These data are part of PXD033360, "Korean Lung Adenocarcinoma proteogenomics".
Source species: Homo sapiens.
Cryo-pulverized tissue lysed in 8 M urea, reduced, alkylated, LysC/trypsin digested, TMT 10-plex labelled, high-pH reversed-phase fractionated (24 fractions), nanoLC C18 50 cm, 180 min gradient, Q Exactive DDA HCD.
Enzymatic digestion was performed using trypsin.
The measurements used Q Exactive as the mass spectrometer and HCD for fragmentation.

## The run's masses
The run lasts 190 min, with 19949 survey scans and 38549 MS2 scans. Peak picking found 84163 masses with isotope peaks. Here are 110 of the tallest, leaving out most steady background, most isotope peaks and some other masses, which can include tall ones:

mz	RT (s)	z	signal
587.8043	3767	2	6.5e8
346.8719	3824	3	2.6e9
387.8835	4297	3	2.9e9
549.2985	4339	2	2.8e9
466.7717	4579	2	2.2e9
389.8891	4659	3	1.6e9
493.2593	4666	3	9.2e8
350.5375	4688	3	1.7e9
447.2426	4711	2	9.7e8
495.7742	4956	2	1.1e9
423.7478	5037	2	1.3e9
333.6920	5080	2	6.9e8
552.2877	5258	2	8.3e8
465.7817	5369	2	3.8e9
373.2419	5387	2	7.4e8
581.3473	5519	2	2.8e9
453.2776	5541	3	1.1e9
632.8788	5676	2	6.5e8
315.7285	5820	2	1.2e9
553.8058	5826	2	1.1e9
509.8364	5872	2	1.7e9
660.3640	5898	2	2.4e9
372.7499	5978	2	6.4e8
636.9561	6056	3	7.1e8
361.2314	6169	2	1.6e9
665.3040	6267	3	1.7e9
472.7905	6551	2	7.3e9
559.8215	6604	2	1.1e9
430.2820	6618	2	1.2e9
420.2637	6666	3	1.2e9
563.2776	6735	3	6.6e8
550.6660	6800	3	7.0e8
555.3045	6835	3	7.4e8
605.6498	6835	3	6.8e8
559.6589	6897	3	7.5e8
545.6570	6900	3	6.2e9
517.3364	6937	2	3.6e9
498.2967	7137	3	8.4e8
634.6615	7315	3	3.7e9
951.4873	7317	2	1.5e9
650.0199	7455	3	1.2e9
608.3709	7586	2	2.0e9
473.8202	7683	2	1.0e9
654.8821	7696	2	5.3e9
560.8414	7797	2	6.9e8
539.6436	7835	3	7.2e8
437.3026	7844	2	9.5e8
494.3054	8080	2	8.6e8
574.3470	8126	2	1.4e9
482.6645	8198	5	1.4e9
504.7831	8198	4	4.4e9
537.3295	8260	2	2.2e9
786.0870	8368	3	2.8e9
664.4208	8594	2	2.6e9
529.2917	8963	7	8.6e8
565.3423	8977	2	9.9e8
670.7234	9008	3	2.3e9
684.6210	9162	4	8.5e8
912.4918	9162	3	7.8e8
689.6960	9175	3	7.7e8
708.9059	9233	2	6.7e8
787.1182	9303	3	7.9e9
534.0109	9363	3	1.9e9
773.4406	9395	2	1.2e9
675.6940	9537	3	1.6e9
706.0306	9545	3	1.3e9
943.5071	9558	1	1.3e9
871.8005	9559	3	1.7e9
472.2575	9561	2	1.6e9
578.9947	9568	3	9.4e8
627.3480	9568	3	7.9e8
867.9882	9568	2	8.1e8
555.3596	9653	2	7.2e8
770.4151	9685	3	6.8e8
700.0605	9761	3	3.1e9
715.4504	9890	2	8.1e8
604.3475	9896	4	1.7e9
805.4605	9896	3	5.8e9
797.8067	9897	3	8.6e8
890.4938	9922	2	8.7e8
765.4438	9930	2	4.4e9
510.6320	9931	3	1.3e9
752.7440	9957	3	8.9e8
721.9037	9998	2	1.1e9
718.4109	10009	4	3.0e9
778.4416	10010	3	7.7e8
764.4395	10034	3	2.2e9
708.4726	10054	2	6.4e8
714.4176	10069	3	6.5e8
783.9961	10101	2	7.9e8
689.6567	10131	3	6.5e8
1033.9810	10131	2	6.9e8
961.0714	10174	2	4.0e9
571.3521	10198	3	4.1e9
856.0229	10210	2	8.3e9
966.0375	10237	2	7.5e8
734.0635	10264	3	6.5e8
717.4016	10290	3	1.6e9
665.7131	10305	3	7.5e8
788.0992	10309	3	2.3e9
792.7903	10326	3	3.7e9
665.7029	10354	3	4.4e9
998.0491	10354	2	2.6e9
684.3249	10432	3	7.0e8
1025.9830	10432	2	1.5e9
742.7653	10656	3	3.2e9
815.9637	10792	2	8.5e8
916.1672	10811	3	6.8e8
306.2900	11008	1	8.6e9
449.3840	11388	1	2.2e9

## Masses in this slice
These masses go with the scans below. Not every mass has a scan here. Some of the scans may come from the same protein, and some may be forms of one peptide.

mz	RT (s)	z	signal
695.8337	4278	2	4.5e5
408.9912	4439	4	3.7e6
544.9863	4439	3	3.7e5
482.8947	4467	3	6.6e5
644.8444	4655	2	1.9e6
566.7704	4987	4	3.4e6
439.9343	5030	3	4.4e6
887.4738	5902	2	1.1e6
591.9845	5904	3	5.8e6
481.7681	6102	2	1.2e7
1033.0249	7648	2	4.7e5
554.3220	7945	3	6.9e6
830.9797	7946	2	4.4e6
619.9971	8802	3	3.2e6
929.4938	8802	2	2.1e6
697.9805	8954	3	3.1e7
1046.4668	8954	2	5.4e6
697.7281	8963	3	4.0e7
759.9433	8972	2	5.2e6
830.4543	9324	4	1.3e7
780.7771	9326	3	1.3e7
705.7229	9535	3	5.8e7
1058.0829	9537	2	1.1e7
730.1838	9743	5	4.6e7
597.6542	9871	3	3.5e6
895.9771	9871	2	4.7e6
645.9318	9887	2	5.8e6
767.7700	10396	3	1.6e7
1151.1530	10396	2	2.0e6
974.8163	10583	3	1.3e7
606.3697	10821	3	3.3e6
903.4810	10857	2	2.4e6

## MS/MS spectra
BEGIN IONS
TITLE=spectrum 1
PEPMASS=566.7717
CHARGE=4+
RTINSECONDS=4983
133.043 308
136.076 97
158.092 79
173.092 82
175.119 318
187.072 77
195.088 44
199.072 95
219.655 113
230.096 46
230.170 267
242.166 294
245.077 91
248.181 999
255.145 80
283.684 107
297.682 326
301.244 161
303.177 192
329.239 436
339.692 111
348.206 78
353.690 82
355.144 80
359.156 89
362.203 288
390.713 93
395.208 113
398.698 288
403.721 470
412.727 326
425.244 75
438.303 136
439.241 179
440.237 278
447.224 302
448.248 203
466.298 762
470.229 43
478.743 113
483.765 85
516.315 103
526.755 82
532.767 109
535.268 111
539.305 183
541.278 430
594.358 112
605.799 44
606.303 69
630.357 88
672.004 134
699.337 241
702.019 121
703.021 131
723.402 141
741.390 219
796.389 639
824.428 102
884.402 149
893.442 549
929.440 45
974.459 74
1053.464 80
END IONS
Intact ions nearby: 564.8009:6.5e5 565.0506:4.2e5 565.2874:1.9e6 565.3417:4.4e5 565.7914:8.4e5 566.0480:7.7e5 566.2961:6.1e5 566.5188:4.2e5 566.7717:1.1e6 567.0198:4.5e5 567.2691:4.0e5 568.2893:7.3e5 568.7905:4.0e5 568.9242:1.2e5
Proposed peptide: [+229.1629]-VHQETAADEC[+57.0215]PPC[+57.0215]VHGAR isolated at M+1
Conf.: 0.99
Could also be: nothing close
Protein: Collagen alpha-1(XVI) chain (COL16A1, Q07092)
Peaks accounted for: {"immonium C(cam)": 133.043, "y1-NH3": 158.092, "internal TA": 173.092, "y1": 175.119, "internal AD": 187.072, "internal HG": 195.088, "tag ion": 230.170, "internal DE": 245.077, "b3^2+": 297.682, "a1": 301.244, "y3": 303.177, "b1": 329.239, "b4-NH3^2+": 353.690, "internal C[+57.0215]PP": 355.144, "internal QET": 359.156, "b4^2+": 362.203, "y7^2+": 398.698, "b5-H2O^2+": 403.721, "b5^2+": 412.727, "a2": 438.303, "b6-H2O^2+": 439.241, "y4": 440.237, "y8^2+": 447.224, "b6^2+": 448.248, "b2": 466.298, "b7^2+": 483.765, "b8-NH3^2+": 532.767, "y5": 539.305, "b8^2+": 541.278, "b3": 594.358, "b9^2+": 605.799, "b9^2+ isotope": 606.303, "y6": 699.337, "b4": 723.402, "y7": 796.389, "y8": 893.442, "y9": 1053.464}

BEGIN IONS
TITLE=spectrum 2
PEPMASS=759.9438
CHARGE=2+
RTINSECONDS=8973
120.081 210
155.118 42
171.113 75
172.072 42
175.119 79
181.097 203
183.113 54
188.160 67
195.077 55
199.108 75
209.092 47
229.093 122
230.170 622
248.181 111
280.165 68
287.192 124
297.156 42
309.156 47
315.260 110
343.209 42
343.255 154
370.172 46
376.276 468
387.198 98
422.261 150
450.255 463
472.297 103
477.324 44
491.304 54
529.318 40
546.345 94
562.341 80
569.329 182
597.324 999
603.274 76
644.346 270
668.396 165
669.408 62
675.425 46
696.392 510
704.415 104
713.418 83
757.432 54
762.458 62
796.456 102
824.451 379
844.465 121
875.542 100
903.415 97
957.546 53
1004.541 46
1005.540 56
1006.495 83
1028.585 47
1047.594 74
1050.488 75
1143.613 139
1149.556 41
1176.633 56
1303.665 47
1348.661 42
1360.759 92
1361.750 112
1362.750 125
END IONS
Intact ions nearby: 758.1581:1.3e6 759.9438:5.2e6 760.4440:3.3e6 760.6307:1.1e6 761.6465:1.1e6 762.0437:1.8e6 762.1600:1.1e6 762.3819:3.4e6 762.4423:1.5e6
Proposed peptide: [+229.1629]-LEGDLSLADK[+229.1629]
Conf.: 0.99
Could also be: nothing close
Protein: Protein AHNAK2 (AHNAK2, Q8IVF2)
Peaks accounted for: {"tag ion": 230.170, "a1": 315.260, "b1": 343.255, "y1": 376.276, "b2": 472.297, "y2": 491.304, "b3": 529.318, "y3": 562.341, "b4": 644.346, "y4": 675.425, "b5": 757.432, "y5": 762.458, "b6": 844.465, "y6": 875.542, "b7": 957.546, "b8": 1028.585, "y8": 1047.594, "b9": 1143.613, "y9": 1176.633}

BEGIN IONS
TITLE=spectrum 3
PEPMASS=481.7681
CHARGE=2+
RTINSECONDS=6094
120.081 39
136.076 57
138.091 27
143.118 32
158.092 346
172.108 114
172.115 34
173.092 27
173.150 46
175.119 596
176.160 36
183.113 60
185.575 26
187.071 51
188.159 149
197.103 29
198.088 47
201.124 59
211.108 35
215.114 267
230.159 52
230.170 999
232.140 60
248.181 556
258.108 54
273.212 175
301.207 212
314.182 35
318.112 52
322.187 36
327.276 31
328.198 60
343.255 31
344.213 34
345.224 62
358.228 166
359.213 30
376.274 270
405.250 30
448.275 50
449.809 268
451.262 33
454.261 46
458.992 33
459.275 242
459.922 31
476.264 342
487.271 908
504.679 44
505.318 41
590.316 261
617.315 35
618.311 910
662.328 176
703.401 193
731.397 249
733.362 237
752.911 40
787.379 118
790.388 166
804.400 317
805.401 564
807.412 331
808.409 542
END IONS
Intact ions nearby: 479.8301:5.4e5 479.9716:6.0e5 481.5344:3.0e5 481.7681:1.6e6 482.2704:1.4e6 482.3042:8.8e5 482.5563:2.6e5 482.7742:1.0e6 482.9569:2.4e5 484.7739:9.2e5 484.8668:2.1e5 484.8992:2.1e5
Proposed peptide: [+229.1629]-AGEMLGR
Conf.: 0.99
Could also be: nothing close
Protein: N-acetyl-D-glucosamine kinase (NAGK, Q9UJ70)
Peaks accounted for: {"y1-NH3": 158.092, "y1": 175.119, "internal GE": 187.071, "y2-NH3": 215.114, "tag ion": 230.170, "y2": 232.140, "a1": 273.212, "b1": 301.207, "internal GEM": 318.112, "y3-NH3": 328.198, "y3": 345.224, "b2": 358.228, "a3": 459.275, "y4": 476.264, "b3": 487.271, "a4": 590.316, "b4": 618.311, "y6": 662.328, "a5": 703.401, "b5": 731.397}

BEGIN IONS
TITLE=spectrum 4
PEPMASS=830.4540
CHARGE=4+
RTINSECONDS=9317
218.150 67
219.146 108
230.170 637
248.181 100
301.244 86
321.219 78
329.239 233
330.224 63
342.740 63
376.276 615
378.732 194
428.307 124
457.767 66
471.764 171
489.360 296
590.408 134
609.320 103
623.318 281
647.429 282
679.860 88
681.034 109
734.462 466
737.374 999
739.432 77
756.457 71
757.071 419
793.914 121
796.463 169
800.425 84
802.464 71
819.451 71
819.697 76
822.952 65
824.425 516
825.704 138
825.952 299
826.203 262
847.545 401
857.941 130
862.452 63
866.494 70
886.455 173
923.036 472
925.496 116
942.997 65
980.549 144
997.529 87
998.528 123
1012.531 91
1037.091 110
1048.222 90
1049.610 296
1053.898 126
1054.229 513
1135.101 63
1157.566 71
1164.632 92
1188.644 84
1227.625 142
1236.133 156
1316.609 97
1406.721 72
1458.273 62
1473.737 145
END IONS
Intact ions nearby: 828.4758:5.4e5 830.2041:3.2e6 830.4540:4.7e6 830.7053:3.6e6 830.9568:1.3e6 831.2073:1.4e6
Proposed peptide: [+229.1629]-VVGRN[+0.9840]GESSELDLQGIRIDSDISGTLK[+229.1629] isolated at M+1
Conf.: 0.90
Could also be: nothing close
Protein: Protein canopy homolog 2 (CNPY2, Q9Y2B0)
Peaks accounted for: {"tag ion": 230.170, "a1": 301.244, "b4^2+": 321.219, "b1": 329.239, "y1": 376.276, "b5^2+": 378.732, "b2": 428.307, "b7^2+": 471.764, "y2": 489.360, "y3": 590.408, "b10^2+": 623.318, "y4": 647.429, "b11^2+": 679.860, "b17^3+": 681.034, "y5": 734.462, "b12^2+": 737.374, "b5-NH3": 739.432, "b5": 756.457, "b19^3+": 757.071, "b13^2+": 793.914, "y13^2+": 802.464, "b21^3+": 824.425, "precursor-H2O^4+": 825.704, "precursor-NH3^4+": 825.952, "precursor-NH3^4+ isotope": 826.203, "y6": 847.545, "b14^2+": 857.941, "y14^2+": 866.494, "b15^2+": 886.455, "y15^2+": 923.036, "b7-NH3": 925.496, "b16^2+": 942.997, "y16^2+": 980.549, "b8-NH3": 1012.531, "y17^2+": 1037.091, "y8": 1049.610, "b19^2+": 1135.101, "y9": 1164.632, "y20^2+": 1188.644, "b10-H2O": 1227.625, "b21^2+": 1236.133, "b25-NH3^2+": 1406.721, "b12": 1473.737}

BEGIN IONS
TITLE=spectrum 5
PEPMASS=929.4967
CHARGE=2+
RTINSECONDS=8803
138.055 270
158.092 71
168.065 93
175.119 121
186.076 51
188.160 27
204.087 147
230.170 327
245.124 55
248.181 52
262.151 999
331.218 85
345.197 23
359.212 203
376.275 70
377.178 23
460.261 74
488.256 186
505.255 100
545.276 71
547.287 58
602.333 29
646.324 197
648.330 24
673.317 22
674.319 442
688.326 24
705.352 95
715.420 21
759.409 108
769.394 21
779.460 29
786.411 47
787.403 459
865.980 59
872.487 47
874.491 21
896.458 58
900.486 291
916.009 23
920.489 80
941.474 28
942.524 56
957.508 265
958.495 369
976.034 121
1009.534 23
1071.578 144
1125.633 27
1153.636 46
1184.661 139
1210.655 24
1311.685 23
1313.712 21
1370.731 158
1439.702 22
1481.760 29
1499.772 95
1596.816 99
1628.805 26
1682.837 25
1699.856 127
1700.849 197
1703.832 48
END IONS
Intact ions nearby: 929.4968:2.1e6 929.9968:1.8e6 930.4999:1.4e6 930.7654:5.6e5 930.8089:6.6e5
Proposed peptide: [+229.1629]-EEGELIGPVGTGLDSR
Conf.: 0.90
Could also be: nothing close
Protein: Protein AHNAK2 (AHNAK2, Q8IVF2)
Peaks accounted for: {"y1-NH3": 158.092, "y1": 175.119, "tag ion": 230.170, "y2-NH3": 245.124, "y2": 262.151, "a1": 331.218, "b1": 359.212, "y3": 377.178, "a2": 460.261, "b2": 488.256, "b3": 545.276, "y5": 547.287, "a4": 646.324, "y6": 648.330, "b4": 674.319, "y7-NH3": 688.326, "y7": 705.352, "a5": 759.409, "b5-H2O": 769.394, "y8-H2O": 786.411, "b5": 787.403, "a6": 872.487, "b6": 900.486, "precursor-H2O^2+": 920.489, "y10-NH3": 941.474, "b7": 957.508, "y10": 958.495, "y11": 1071.578, "a9": 1125.633, "b9": 1153.636, "y12": 1184.661, "b10": 1210.655, "y13": 1313.712, "y14": 1370.731, "y15-H2O": 1481.760, "y15": 1499.772}

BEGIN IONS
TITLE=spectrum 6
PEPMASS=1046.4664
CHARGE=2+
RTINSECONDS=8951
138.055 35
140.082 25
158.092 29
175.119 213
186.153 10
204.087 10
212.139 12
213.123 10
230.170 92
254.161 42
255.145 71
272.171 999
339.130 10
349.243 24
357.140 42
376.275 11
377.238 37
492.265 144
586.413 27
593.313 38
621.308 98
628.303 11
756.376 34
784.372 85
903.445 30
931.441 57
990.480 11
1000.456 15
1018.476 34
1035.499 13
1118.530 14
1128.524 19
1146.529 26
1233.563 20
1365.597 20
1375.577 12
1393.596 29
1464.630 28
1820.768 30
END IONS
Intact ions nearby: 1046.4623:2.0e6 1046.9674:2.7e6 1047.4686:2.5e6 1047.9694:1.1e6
Proposed peptide: [+229.1629]-FDEYFSQSC[+57.0215]APGSDPR
Conf.: 0.99
Could also be: nothing close
Protein: Lactotransferrin (LTF, P02788)
Peaks accounted for: {"y1-NH3": 158.092, "y1": 175.119, "tag ion": 230.170, "y2-H2O": 254.161, "y2-NH3": 255.145, "y2": 272.171, "a1": 349.243, "internal PGSD": 357.140, "b1": 377.238, "b2": 492.265, "a3": 593.313, "b3": 621.308, "y6": 628.303, "a4": 756.376, "b4": 784.372, "a5": 903.445, "b5": 931.441, "a6": 990.480, "b6-H2O": 1000.456, "b6": 1018.476, "a7": 1118.530, "b7-H2O": 1128.524, "b7": 1146.529, "b8": 1233.563, "a9": 1365.597, "b9-H2O": 1375.577, "b9": 1393.596, "b10": 1464.630, "b14": 1820.768}

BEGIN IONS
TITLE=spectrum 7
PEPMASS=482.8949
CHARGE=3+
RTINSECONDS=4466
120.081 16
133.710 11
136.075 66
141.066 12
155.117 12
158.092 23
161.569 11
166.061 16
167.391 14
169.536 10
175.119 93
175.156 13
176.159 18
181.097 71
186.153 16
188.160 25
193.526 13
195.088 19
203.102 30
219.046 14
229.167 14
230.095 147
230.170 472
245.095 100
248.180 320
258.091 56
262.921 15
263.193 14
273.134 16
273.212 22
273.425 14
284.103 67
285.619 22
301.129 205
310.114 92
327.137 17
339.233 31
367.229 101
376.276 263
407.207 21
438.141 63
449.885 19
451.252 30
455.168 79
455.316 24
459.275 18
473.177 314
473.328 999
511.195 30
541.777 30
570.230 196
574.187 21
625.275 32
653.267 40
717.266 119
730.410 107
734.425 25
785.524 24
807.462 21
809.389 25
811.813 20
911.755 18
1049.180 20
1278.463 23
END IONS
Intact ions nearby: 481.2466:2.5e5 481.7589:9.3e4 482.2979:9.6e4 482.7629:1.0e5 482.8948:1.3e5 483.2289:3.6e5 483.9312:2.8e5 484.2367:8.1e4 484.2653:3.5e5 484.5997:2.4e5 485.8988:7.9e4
Proposed peptide: YHGDPM[+15.9949]PC[+57.0215]PK[+229.1629]
Conf.: 0.99
Could also be: nothing close
Protein: Complement C1s subcomponent (C1S, P09871)
Peaks accounted for: {"immonium Y": 136.075, "internal HG": 195.088, "internal PC[+57.0215]-CO": 230.095, "tag ion": 230.170, "internal PM[+15.9949]": 245.095, "internal PC[+57.0215]": 258.091, "a2": 273.134, "b5^2+": 285.619, "b2": 301.129, "internal HGD": 310.114, "y1": 376.276, "b4-H2O": 455.168, "y2-H2O": 455.316, "b4": 473.177, "y2": 473.328, "b5": 570.230, "b6-CH4SO": 653.267, "b6": 717.266, "y4": 730.410}

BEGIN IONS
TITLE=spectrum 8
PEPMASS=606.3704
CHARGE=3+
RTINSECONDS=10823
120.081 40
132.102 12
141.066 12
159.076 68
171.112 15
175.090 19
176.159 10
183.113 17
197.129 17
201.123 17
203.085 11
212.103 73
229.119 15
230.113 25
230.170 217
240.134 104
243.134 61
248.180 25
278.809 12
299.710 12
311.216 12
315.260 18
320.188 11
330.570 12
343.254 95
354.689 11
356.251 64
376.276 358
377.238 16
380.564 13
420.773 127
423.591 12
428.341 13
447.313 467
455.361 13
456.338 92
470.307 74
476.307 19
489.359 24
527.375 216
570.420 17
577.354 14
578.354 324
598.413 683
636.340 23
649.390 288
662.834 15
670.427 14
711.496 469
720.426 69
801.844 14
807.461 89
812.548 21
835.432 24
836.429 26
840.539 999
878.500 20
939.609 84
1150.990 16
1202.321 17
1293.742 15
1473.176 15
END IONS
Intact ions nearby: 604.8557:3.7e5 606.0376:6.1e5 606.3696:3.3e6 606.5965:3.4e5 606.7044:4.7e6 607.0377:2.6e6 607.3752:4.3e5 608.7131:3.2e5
Proposed peptide: [+229.1629]-LLAALEVASAAMAK[+229.1629]
Conf.: 0.99
Could also be: nothing close
Protein: Serine/threonine-protein kinase ULK3 (ULK3, Q6PHR2)
Peaks accounted for: {"internal AS-H2O": 141.066, "internal AS": 159.076, "internal VA": 171.112, "internal AM-CO": 175.090, "internal EV-CO": 201.123, "internal AM": 203.085, "internal ASA-H2O": 212.103, "internal EV": 229.119, "internal ASA": 230.113, "tag ion": 230.170, "internal LE": 243.134, "a1": 315.260, "b1": 343.254, "y1": 376.276, "a2": 428.341, "y2": 447.313, "b2": 456.338, "b3": 527.375, "a4": 570.420, "y3": 578.354, "b4": 598.413, "y4": 649.390, "b5": 711.496, "y5": 720.426, "y6": 807.461, "a6": 812.548, "b6": 840.539, "y7": 878.500, "b7": 939.609}

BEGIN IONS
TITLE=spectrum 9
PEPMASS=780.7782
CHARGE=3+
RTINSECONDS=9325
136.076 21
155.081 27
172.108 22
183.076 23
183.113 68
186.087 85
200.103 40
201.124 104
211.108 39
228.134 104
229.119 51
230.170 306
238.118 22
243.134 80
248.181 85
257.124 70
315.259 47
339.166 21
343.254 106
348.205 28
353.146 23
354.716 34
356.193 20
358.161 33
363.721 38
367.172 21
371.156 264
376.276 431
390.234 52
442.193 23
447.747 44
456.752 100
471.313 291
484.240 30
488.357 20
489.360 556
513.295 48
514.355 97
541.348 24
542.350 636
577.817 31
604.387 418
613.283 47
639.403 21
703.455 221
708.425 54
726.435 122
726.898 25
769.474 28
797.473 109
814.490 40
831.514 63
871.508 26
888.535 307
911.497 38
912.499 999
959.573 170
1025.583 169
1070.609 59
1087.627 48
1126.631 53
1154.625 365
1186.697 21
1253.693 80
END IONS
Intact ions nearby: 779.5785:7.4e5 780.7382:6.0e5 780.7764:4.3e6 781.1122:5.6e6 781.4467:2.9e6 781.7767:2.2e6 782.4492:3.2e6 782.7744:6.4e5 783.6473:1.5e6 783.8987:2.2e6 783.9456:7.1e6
Proposed peptide: [+229.1629]-IQAPSADLEVQAGQVDLK[+229.1629]
Conf.: 0.99
Could also be: nothing close
Protein: Protein AHNAK2 (AHNAK2, Q8IVF2)
Peaks accounted for: {"internal QA-CO": 172.108, "internal GQ": 186.087, "internal QA": 200.103, "internal DL-CO": 201.124, "internal VQ": 228.134, "internal DL": 229.119, "tag ion": 230.170, "internal LE": 243.134, "internal QAG": 257.124, "a1": 315.259, "b1": 343.254, "internal VQAG": 356.193, "internal DLE": 358.161, "internal PSAD": 371.156, "y1": 376.276, "b2": 471.313, "internal PSADL": 484.240, "y2": 489.360, "a3": 514.355, "b3": 542.350, "y3": 604.387, "internal PSADLE": 613.283, "b4": 639.403, "y4": 703.455, "b5-H2O": 708.425, "b5": 726.435, "a6": 769.474, "b6": 797.473, "y5-NH3": 814.490, "y5": 831.514, "y6-NH3": 871.508, "y6": 888.535, "b7": 912.499, "y7": 959.573, "b8": 1025.583, "y8-NH3": 1070.609, "y8": 1087.627, "a9": 1126.631, "b9": 1154.625, "y9": 1186.697, "b10": 1253.693}

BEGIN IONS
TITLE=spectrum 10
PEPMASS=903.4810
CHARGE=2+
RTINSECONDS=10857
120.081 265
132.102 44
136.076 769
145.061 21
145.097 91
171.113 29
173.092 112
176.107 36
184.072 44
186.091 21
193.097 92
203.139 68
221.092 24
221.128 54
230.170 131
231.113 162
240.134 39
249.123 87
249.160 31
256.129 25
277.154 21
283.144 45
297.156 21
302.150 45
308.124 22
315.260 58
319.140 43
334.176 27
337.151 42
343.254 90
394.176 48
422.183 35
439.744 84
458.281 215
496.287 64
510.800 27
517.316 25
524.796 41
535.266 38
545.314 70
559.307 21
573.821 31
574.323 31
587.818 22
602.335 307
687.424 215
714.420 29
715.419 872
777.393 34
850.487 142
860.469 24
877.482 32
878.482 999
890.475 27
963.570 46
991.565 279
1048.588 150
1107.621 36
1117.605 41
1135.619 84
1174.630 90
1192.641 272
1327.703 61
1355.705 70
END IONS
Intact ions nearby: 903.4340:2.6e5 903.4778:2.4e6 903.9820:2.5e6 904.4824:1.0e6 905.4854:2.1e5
Proposed peptide: [+229.1629]-IDSGLYLGSGYFTAI
Conf.: 0.99
Could also be: nothing close
Protein: Lactotransferrin (LTF, P02788)
Peaks accounted for: {"immonium F": 120.081, "y1": 132.102, "immonium Y": 136.076, "internal SG": 145.061, "internal TA-CO": 145.097, "internal GL": 171.113, "internal TA": 173.092, "internal GY-CO": 193.097, "y2": 203.139, "internal GY": 221.092, "internal FT-CO": 221.128, "tag ion": 230.170, "internal FT-H2O": 231.113, "internal FT": 249.123, "internal LY-CO": 249.160, "internal LY": 277.154, "internal SGY": 308.124, "a1": 315.260, "internal GLY": 334.176, "b1": 343.254, "b2": 458.281, "a3": 517.316, "b3": 545.314, "b4": 602.335, "a5": 687.424, "b5": 715.419, "a6": 850.487, "b6-H2O": 860.469, "b6": 878.482, "a7": 963.570, "b7": 991.565, "b8": 1048.588, "a9": 1107.621, "b9-H2O": 1117.605, "b9": 1135.619, "b10-H2O": 1174.630, "b10": 1192.641, "a11": 1327.703, "b11": 1355.705}

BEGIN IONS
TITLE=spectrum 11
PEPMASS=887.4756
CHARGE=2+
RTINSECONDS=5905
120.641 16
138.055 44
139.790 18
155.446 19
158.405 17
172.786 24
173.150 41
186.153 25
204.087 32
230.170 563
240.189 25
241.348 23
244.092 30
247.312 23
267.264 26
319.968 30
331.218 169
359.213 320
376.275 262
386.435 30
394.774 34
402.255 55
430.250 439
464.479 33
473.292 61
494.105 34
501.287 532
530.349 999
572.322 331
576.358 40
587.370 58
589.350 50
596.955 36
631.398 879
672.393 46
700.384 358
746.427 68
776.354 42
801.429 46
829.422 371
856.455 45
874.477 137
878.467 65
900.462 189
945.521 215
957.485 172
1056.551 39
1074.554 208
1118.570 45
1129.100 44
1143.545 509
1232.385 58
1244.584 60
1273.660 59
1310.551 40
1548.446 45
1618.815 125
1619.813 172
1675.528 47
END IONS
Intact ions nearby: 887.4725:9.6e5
Proposed peptide: [+229.1629]-EAAAQEAGADTPGK[+229.1629]
Conf.: 0.99
Could also be: nothing close
Protein: Formin-like protein 1 (FMNL1, O95466)
Peaks accounted for: {"tag ion": 230.170, "internal GAD": 244.092, "a1": 331.218, "b1": 359.213, "y1": 376.275, "a2": 402.255, "b2": 430.250, "a3": 473.292, "b3": 501.287, "y3": 530.349, "b4": 572.322, "y4": 631.398, "b5": 700.384, "y5": 746.427, "a6": 801.429, "b6": 829.422, "y7": 874.477, "precursor-H2O^2+": 878.467, "b7": 900.462, "y8": 945.521, "b8": 957.485, "y9-H2O": 1056.551, "y9": 1074.554, "b10": 1143.545, "b11": 1244.584, "y11": 1273.660}

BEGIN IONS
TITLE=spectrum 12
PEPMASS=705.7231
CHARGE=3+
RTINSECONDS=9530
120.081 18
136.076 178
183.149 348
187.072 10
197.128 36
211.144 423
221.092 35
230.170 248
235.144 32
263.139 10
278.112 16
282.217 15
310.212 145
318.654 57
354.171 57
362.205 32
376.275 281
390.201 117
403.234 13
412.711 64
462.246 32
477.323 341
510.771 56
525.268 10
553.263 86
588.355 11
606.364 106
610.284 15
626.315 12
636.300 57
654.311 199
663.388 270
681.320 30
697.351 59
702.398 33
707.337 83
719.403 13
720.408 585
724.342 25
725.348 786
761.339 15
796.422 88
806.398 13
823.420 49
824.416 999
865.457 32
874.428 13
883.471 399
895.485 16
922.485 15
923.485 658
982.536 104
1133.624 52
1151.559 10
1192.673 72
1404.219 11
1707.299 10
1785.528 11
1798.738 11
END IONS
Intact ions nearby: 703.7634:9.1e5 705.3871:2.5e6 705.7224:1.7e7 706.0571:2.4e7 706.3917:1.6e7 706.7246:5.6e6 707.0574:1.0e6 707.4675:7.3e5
Proposed peptide: [+229.1629]-C[+57.0215]YTAVVPLVYGGETK[+229.1629]
Conf.: 0.99
Could also be: nothing close
Protein: Immunoglobulin J chain (JCHAIN, P01591)
Peaks accounted for: {"immonium Y": 136.076, "internal PL-CO": 183.149, "internal GE": 187.072, "internal VP": 197.128, "internal PL": 211.144, "internal YG": 221.092, "tag ion": 230.170, "internal VY-CO": 235.144, "internal VY": 263.139, "internal YGG": 278.112, "internal VPL": 310.212, "a1": 362.205, "y1": 376.275, "b1": 390.201, "y2": 477.323, "a2": 525.268, "b2": 553.263, "y3-H2O": 588.355, "y3": 606.364, "a3": 626.315, "b3-H2O": 636.300, "b3": 654.311, "y4": 663.388, "a4": 697.351, "y5-H2O": 702.398, "b4-H2O": 707.337, "y5": 720.408, "b4": 725.348, "a5": 796.422, "b5-H2O": 806.398, "b5": 824.416, "y6-H2O": 865.457, "y6": 883.471, "a6": 895.485, "b6": 923.485, "y7": 982.536, "b8": 1133.624, "y9": 1192.673}

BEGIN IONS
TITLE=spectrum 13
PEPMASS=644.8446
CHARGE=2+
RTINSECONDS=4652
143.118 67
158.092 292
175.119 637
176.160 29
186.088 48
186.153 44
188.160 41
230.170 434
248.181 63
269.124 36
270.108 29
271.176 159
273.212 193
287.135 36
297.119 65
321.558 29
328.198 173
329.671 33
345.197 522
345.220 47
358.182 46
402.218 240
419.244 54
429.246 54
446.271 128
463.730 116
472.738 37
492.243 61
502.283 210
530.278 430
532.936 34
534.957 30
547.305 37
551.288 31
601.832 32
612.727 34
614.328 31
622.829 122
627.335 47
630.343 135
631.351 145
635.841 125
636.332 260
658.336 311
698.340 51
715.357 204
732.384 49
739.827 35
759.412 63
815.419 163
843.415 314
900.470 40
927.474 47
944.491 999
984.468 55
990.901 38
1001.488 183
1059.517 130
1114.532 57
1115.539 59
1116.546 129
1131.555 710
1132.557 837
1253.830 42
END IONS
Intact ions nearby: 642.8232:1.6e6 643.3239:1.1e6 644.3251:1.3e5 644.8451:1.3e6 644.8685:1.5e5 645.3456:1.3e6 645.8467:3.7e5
Proposed peptide: [+229.1629]-DGQQGQTGLR
Conf.: 0.99
Could also be: nothing close
Protein: Collagen alpha-1(XVI) chain (COL16A1, Q07092)
Peaks accounted for: {"y1-NH3": 158.092, "y1": 175.119, "internal GQ": 186.088, "tag ion": 230.170, "internal GQT-H2O": 269.124, "y2-NH3": 271.176, "internal GQT": 287.135, "y3-NH3": 328.198, "b1": 345.197, "b2": 402.218, "y4-NH3": 429.246, "y4": 446.271, "a3": 502.283, "b3": 530.278, "y6-NH3": 614.328, "a4": 630.343, "y6": 631.351, "precursor-H2O^2+": 635.841, "precursor-NH3^2+": 636.332, "b4": 658.336, "b5": 715.357, "y7": 759.412, "a6": 815.419, "b6": 843.415, "y9": 944.491, "b8-NH3": 984.468, "b8": 1001.488}

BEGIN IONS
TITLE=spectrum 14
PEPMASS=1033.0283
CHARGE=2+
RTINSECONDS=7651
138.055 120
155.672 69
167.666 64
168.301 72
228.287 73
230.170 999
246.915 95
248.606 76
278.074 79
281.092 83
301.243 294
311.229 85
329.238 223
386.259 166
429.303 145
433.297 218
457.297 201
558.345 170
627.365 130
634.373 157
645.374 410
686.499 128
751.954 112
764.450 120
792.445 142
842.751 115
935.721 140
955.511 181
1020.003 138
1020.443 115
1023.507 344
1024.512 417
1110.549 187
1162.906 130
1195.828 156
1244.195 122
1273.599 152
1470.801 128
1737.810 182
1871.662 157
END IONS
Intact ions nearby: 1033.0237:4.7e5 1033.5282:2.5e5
Proposed peptide: [+229.1629]-VGATSFYSTC[+57.0215]QSNGK[+229.1629]
Conf.: 0.99
Could also be: nothing close
Protein: Complement C1s subcomponent (C1S, P09871)
Peaks accounted for: {"tag ion": 230.170, "a1": 301.243, "b1": 329.238, "b2": 386.259, "a3": 429.303, "y2": 433.297, "b3": 457.297, "b4": 558.345, "b5-H2O": 627.365, "y4": 634.373, "b5": 645.374, "a6": 764.450, "b6": 792.445, "b7": 955.511, "y7": 1023.507, "precursor-NH3^2+": 1024.512, "y8": 1110.549, "y9": 1273.599}

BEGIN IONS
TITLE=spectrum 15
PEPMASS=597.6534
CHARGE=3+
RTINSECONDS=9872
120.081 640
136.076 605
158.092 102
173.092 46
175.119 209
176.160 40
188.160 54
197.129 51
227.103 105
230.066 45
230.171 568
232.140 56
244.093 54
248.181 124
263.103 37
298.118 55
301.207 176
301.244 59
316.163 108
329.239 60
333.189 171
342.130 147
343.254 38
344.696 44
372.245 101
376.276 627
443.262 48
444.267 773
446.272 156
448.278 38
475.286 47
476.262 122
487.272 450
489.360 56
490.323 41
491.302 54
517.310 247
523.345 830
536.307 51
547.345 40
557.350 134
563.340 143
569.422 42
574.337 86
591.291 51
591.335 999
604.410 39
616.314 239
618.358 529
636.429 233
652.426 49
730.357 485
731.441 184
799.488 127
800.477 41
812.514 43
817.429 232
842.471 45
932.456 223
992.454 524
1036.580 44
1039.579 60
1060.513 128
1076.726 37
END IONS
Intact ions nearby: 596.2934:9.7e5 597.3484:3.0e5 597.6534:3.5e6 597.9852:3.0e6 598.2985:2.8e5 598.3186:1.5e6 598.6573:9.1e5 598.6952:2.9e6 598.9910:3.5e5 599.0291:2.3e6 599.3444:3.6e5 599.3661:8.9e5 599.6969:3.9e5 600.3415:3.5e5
Proposed peptide: [+229.1629]-AADENFDYLFK[+229.1629]
Conf.: 0.90
Could also be: nothing close
Protein: Ras-related protein Rab-19 (RAB19, A4D1S5)
Peaks accounted for: {"immonium F": 120.081, "immonium Y": 136.076, "tag ion": 230.171, "internal EN": 244.093, "internal FD": 263.103, "b1": 301.207, "b2": 372.245, "y1": 376.276, "b3": 487.272, "y2": 523.345, "b4": 616.314, "y3": 636.429, "b5": 730.357, "y4": 799.488, "b7": 992.454}

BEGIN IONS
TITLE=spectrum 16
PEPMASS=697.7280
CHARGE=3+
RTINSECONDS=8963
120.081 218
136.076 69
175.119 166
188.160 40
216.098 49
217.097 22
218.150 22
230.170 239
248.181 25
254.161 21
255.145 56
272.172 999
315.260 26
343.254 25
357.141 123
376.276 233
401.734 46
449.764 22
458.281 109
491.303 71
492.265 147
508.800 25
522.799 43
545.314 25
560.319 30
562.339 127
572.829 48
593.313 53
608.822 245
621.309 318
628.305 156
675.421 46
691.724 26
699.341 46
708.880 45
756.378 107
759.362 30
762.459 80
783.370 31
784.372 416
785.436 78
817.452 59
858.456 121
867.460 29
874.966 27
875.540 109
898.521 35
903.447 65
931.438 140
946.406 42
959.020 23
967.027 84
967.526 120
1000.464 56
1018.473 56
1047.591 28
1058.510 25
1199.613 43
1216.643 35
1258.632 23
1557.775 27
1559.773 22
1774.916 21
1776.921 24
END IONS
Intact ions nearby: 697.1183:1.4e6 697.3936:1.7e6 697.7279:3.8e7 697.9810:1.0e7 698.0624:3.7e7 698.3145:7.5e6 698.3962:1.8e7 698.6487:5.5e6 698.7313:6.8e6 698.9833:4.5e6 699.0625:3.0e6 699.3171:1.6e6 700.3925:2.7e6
Against scan 2, this peptide measures about 572.29 Da heavier. Shared peaks include scan 2's b1, y1, y2, y3, y4, y5, y6 and y8. Moved by the same mass: scan 2's b4 to 1216.643 (b9 here).
Proposed peptide: [+229.1629]-LDSTRLEGDLSLADK[+229.1629]
Conf.: 0.99
Could also be: nothing close
Protein: Protein AHNAK2 (AHNAK2, Q8IVF2)
Peaks accounted for: {"tag ion": 230.170, "a1": 315.260, "b1": 343.254, "y1": 376.276, "b5^2+": 401.734, "b6-NH3^2+": 449.764, "b2": 458.281, "y2": 491.303, "b7^2+": 522.799, "b3": 545.314, "y3": 562.339, "b9^2+": 608.822, "y4": 675.421, "precursor-H2O^3+": 691.724, "b11^2+": 708.880, "y5": 762.459, "b5-NH3": 785.436, "y13^2+": 817.452, "b14^2+": 858.456, "y14^2+": 874.966, "y6": 875.540, "b6-NH3": 898.521, "y8": 1047.591, "b9-NH3": 1199.613, "b9": 1216.643}

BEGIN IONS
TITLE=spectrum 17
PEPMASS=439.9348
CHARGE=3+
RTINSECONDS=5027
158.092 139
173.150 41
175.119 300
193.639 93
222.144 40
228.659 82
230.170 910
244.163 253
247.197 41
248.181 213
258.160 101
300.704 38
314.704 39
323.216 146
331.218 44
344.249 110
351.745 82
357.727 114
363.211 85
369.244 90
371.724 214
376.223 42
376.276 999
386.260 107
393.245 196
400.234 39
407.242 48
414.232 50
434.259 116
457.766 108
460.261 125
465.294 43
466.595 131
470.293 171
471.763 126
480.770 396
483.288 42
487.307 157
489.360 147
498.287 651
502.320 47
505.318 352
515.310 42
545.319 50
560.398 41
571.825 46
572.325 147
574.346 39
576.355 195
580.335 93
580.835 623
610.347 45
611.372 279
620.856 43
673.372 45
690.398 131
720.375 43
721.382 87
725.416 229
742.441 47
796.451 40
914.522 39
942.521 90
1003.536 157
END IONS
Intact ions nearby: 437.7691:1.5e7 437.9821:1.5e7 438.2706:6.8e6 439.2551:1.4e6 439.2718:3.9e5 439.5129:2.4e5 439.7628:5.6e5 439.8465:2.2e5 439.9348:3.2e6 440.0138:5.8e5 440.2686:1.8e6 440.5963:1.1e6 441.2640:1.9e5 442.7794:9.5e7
Proposed peptide: [+229.1629]-RELNAEK[+229.1629]
Conf.: 0.99
Could also be: nothing close
Protein: Myelin basic protein (MBP, P02686)
Peaks accounted for: {"b1^2+": 193.639, "tag ion": 230.170, "b2^2+": 258.160, "b3^2+": 314.704, "b4-NH3^2+": 363.211, "b4^2+": 371.724, "y1": 376.276, "b5^2+": 407.242, "precursor-NH3^3+": 434.259, "y6-H2O^2+": 457.766, "b6^2+": 471.763, "y2-H2O": 487.307, "b2-NH3": 498.287, "y2": 505.318, "b2": 515.310, "y3": 576.355, "b3-NH3": 611.372, "y4-NH3": 673.372, "y4": 690.398, "b4-NH3": 725.416, "b4": 742.441, "b5-NH3": 796.451, "y6-H2O": 914.522, "b6": 942.521}

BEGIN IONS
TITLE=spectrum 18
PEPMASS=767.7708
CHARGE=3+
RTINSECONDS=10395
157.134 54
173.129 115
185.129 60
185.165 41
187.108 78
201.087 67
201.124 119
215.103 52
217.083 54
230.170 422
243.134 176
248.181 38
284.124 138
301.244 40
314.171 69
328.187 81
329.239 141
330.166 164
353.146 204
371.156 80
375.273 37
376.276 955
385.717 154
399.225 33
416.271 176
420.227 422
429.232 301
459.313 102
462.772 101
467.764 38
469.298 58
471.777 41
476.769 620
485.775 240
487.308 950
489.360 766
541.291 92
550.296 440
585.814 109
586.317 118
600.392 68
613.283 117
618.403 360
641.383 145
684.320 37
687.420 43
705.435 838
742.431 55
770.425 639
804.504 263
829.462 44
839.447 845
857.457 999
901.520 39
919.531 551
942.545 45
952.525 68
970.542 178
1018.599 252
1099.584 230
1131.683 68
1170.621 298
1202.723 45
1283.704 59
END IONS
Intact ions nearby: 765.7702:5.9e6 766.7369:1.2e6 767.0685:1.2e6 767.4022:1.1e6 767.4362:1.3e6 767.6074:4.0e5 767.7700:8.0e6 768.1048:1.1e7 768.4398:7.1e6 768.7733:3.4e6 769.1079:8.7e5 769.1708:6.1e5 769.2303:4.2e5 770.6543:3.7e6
Proposed peptide: [+229.1629]-VSAPGESIEALVDVSELK[+229.1629]
Conf.: 0.99
Could also be: nothing close
Protein: Protein AHNAK2 (AHNAK2, Q8IVF2)
Peaks accounted for: {"internal AL-CO": 157.134, "internal SI-CO": 173.129, "internal AL": 185.129, "internal VS": 187.108, "internal EA": 201.087, "internal SI": 201.124, "internal VD": 215.103, "internal ES": 217.083, "tag ion": 230.170, "internal IE": 243.134, "internal PGE": 284.124, "a1": 301.244, "internal IEA": 314.171, "internal LVD": 328.187, "b1": 329.239, "internal ESI": 330.166, "internal PGES": 371.156, "y1": 376.276, "internal ALVD": 399.225, "b2": 416.271, "internal VSEL": 429.232, "a3": 459.313, "b3-H2O": 469.298, "b3": 487.308, "y2": 489.360, "y3-H2O": 600.392, "internal PGESIE": 613.283, "y3": 618.403, "b5": 641.383, "y4-H2O": 687.420, "y4": 705.435, "a6": 742.431, "b6": 770.425, "y5": 804.504, "a7": 829.462, "b7-H2O": 839.447, "b7": 857.457, "y6-H2O": 901.520, "y6": 919.531, "a8": 942.545, "b8-H2O": 952.525, "b8": 970.542, "y7": 1018.599, "b9": 1099.584, "y8": 1131.683, "b10": 1170.621, "y9": 1202.723, "b11": 1283.704}

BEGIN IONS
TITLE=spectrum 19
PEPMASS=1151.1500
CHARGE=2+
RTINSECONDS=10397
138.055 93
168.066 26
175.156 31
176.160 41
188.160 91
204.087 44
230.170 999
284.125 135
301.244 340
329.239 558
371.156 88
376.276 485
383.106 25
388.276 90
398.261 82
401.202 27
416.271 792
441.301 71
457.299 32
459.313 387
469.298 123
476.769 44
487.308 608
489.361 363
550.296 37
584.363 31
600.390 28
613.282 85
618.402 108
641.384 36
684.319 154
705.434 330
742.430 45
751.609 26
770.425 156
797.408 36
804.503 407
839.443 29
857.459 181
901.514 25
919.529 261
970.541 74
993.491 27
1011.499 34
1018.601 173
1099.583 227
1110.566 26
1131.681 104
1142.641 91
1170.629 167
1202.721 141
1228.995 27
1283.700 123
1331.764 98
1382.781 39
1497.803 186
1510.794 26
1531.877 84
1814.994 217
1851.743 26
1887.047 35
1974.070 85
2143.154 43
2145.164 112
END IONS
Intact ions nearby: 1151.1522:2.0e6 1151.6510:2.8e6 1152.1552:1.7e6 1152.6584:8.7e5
The same neutral mass as scan 18, in a different charge state and at about the same time. Shared peaks include that scan's y2, y3, y4, y5, y6, y7, y8 and y9.
Proposed peptide: [+229.1629]-VSAPGESIEALVDVSELK[+229.1629]
Conf.: 0.99
Could also be: nothing close
Protein: Protein AHNAK2 (AHNAK2, Q8IVF2)
Peaks accounted for: {"tag ion": 230.170, "internal PGE": 284.125, "a1": 301.244, "b1": 329.239, "internal PGES": 371.156, "y1": 376.276, "a2": 388.276, "b2-H2O": 398.261, "internal SIEA": 401.202, "b2": 416.271, "a3": 459.313, "b3-H2O": 469.298, "b3": 487.308, "y2": 489.361, "b4": 584.363, "y3-H2O": 600.390, "internal PGESIE": 613.282, "y3": 618.402, "b5": 641.384, "y4": 705.434, "a6": 742.430, "b6": 770.425, "y5": 804.503, "b7-H2O": 839.443, "b7": 857.459, "y6-H2O": 901.514, "y6": 919.529, "b8": 970.541, "y7": 1018.601, "b9": 1099.583, "y8": 1131.681, "precursor-NH3^2+": 1142.641, "b10": 1170.629, "y9": 1202.721, "b11": 1283.700, "y10": 1331.764, "b12": 1382.781, "b13": 1497.803, "y12": 1531.877, "y15": 1814.994}

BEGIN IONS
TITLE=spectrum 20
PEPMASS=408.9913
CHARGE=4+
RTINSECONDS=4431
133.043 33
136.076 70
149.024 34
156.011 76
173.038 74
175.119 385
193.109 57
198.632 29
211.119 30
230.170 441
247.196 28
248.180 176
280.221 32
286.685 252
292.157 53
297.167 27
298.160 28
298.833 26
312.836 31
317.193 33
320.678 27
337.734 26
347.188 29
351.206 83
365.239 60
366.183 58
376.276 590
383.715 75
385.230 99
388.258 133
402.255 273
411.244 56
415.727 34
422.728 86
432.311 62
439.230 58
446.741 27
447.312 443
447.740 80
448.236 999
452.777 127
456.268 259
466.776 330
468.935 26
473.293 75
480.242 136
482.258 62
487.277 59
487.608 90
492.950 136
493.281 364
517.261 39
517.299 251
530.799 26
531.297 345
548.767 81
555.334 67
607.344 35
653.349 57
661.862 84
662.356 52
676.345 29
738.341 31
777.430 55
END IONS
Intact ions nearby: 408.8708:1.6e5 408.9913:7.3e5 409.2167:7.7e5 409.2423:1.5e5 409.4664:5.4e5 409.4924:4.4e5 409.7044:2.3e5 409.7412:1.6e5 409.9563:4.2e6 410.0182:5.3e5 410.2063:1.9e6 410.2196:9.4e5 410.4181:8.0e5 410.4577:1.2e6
Proposed peptide: [+229.1629]-K[+229.1629]SEEEVAARR
Conf.: 0.99
Could also be: nothing close
Protein: Lactotransferrin (LTF, P02788)
Peaks accounted for: {"y1": 175.119, "tag ion": 230.170, "y5^2+": 286.685, "b2^2+": 337.734, "y6^2+": 351.206, "y3-NH3": 385.230, "y3": 402.255, "y7^2+": 415.727, "y4-NH3": 456.268, "b4^2+": 466.776, "y4": 473.293, "b5^2+": 531.297, "y5-NH3": 555.334, "b7-H2O^2+": 607.344}

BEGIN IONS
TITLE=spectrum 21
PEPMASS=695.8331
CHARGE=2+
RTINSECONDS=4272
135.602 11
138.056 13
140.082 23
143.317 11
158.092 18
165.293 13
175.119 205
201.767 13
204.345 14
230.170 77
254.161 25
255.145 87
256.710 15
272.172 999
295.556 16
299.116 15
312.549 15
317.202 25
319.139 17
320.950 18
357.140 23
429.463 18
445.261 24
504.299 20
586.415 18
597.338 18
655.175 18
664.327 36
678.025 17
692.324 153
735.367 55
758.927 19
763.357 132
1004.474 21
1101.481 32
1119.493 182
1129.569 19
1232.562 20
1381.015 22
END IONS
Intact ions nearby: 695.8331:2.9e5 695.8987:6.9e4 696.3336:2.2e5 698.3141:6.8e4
Compared with scan 6, the neutral mass is about 701.27 Da lighter. The peaks in common include scan 6's y1 and y2. Shifted by that mass: scan 6's b6 to 317.202 (b1 here), b7 to 445.261 (b2 here), b9 to 692.324 (b4 here), b10 to 763.357 (b5 here), b14 to 1119.493 (b9 here).
Proposed peptide: [+229.1629]-SQSC[+57.0215]APGSDPR
Conf.: 0.99
Could also be: nothing close
Protein: Lactotransferrin (LTF, P02788)
Peaks accounted for: {"y1-NH3": 158.092, "y1": 175.119, "tag ion": 230.170, "y2-H2O": 254.161, "y2-NH3": 255.145, "y2": 272.172, "b1": 317.202, "internal PGSD": 357.140, "b2": 445.261, "a3": 504.299, "a4": 664.327, "b4": 692.324, "a5": 735.367, "b5": 763.357, "b8": 1004.474, "b9-H2O": 1101.481, "b9": 1119.493}

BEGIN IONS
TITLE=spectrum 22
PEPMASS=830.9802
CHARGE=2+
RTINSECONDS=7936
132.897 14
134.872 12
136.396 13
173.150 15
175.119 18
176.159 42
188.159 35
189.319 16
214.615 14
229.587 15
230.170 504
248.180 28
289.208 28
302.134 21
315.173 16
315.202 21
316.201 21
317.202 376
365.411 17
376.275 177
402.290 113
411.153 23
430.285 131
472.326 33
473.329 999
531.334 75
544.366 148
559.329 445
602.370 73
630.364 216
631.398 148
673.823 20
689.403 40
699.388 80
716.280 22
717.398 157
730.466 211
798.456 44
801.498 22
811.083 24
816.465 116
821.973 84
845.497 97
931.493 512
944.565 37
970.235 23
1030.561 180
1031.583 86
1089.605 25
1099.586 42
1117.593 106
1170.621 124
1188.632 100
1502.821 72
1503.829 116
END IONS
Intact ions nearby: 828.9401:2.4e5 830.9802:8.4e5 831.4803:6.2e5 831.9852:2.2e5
Proposed peptide: [+229.1629]-SIEASVDVSAPK[+229.1629]
Conf.: 0.99
Could also be: nothing close
Protein: Protein AHNAK2 (AHNAK2, Q8IVF2)
Peaks accounted for: {"tag ion": 230.170, "a1": 289.208, "internal SVD": 302.134, "b1": 317.202, "y1": 376.275, "a2": 402.290, "b2": 430.285, "y2": 473.329, "a3": 531.334, "y3": 544.366, "b3": 559.329, "a4": 602.370, "b4": 630.364, "y4": 631.398, "a5": 689.403, "b5-H2O": 699.388, "b5": 717.398, "y5": 730.466, "b6-H2O": 798.456, "b6": 816.465, "precursor-H2O^2+": 821.973, "y6": 845.497, "b7": 931.493, "y7": 944.565, "b8": 1030.561, "a9": 1089.605, "b9-H2O": 1099.586, "b9": 1117.593, "b10-H2O": 1170.621, "b10": 1188.632}

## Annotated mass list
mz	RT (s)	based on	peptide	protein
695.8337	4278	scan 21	[+229.1629]-SQSC[+57.0215]APGSDPR	LTF
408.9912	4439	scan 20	[+229.1629]-K[+229.1629]SEEEVAARR	LTF
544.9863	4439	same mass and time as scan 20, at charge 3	[+229.1629]-K[+229.1629]SEEEVAARR	LTF
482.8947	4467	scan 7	YHGDPM[+15.9949]PC[+57.0215]PK[+229.1629]	C1S
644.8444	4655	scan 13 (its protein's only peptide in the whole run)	[+229.1629]-DGQQGQTGLR	COL16A1 (rests on one peptide)
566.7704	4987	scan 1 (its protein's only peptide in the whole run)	[+229.1629]-VHQETAADEC[+57.0215]PPC[+57.0215]VHGAR isolated at M+1	COL16A1 (rests on one peptide)
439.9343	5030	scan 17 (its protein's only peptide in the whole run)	[+229.1629]-RELNAEK[+229.1629]	MBP (rests on one peptide)
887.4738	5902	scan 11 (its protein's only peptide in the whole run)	[+229.1629]-EAAAQEAGADTPGK[+229.1629]	FMNL1 (rests on one peptide)
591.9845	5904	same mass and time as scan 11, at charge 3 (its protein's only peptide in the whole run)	[+229.1629]-EAAAQEAGADTPGK[+229.1629]	FMNL1 (rests on one peptide)
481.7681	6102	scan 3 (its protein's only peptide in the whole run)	[+229.1629]-AGEMLGR	NAGK (rests on one peptide)
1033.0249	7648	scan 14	[+229.1629]-VGATSFYSTC[+57.0215]QSNGK[+229.1629]	C1S
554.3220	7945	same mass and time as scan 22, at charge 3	[+229.1629]-SIEASVDVSAPK[+229.1629]	AHNAK2
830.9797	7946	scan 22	[+229.1629]-SIEASVDVSAPK[+229.1629]	AHNAK2
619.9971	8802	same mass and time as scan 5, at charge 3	[+229.1629]-EEGELIGPVGTGLDSR	AHNAK2
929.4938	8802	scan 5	[+229.1629]-EEGELIGPVGTGLDSR	AHNAK2
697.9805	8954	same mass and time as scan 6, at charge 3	[+229.1629]-FDEYFSQSC[+57.0215]APGSDPR	LTF
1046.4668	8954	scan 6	[+229.1629]-FDEYFSQSC[+57.0215]APGSDPR	LTF
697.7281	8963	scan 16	[+229.1629]-LDSTRLEGDLSLADK[+229.1629]	AHNAK2
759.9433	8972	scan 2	[+229.1629]-LEGDLSLADK[+229.1629]	AHNAK2
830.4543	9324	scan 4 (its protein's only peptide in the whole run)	[+229.1629]-VVGRN[+0.9840]GESSELDLQGIRIDSDISGTLK[+229.1629] isolated at M+1	CNPY2 (rests on one peptide)
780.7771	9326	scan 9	[+229.1629]-IQAPSADLEVQAGQVDLK[+229.1629]	AHNAK2
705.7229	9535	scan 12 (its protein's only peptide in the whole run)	[+229.1629]-C[+57.0215]YTAVVPLVYGGETK[+229.1629]	JCHAIN (rests on one peptide)
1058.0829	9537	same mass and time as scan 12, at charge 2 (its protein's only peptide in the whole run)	[+229.1629]-C[+57.0215]YTAVVPLVYGGETK[+229.1629]	JCHAIN (rests on one peptide)
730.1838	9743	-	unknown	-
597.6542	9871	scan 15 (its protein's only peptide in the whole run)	[+229.1629]-AADENFDYLFK[+229.1629]	RAB19 (rests on one peptide)
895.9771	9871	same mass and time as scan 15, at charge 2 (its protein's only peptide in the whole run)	[+229.1629]-AADENFDYLFK[+229.1629]	RAB19 (rests on one peptide)
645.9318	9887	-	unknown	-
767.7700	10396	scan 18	[+229.1629]-VSAPGESIEALVDVSELK[+229.1629]	AHNAK2
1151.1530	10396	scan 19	[+229.1629]-VSAPGESIEALVDVSELK[+229.1629]	AHNAK2
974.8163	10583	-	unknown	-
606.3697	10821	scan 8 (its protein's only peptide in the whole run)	[+229.1629]-LLAALEVASAAMAK[+229.1629]	ULK3 (rests on one peptide)
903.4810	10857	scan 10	[+229.1629]-IDSGLYLGSGYFTAI	LTF

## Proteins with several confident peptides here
- Scans 1 and 13: 2 peptides of Collagen alpha-1(XVI) chain (COL16A1, Q07092). These scans cover residues 307-324 and 849-858 of its 1604 residues.
- Scans 2, 5, 9, 16, 18, 19 and 22: 6 peptides of Protein AHNAK2 (AHNAK2, Q8IVF2). These scans cover residues 815-824, 1181-1192, 2660-2677, 4440-4454, 4513-4530 and 5746-5761 of its 5795 residues.
- Scans 6, 10, 20 and 21: 4 peptides of Lactotransferrin (LTF, P02788). These scans cover residues 333-347, 352-361 and 504-519 of its 710 residues.
- Scans 7 and 14: 2 peptides of Complement C1s subcomponent (C1S, P09871). These scans cover residues 287-296 and 332-346 of its 688 residues.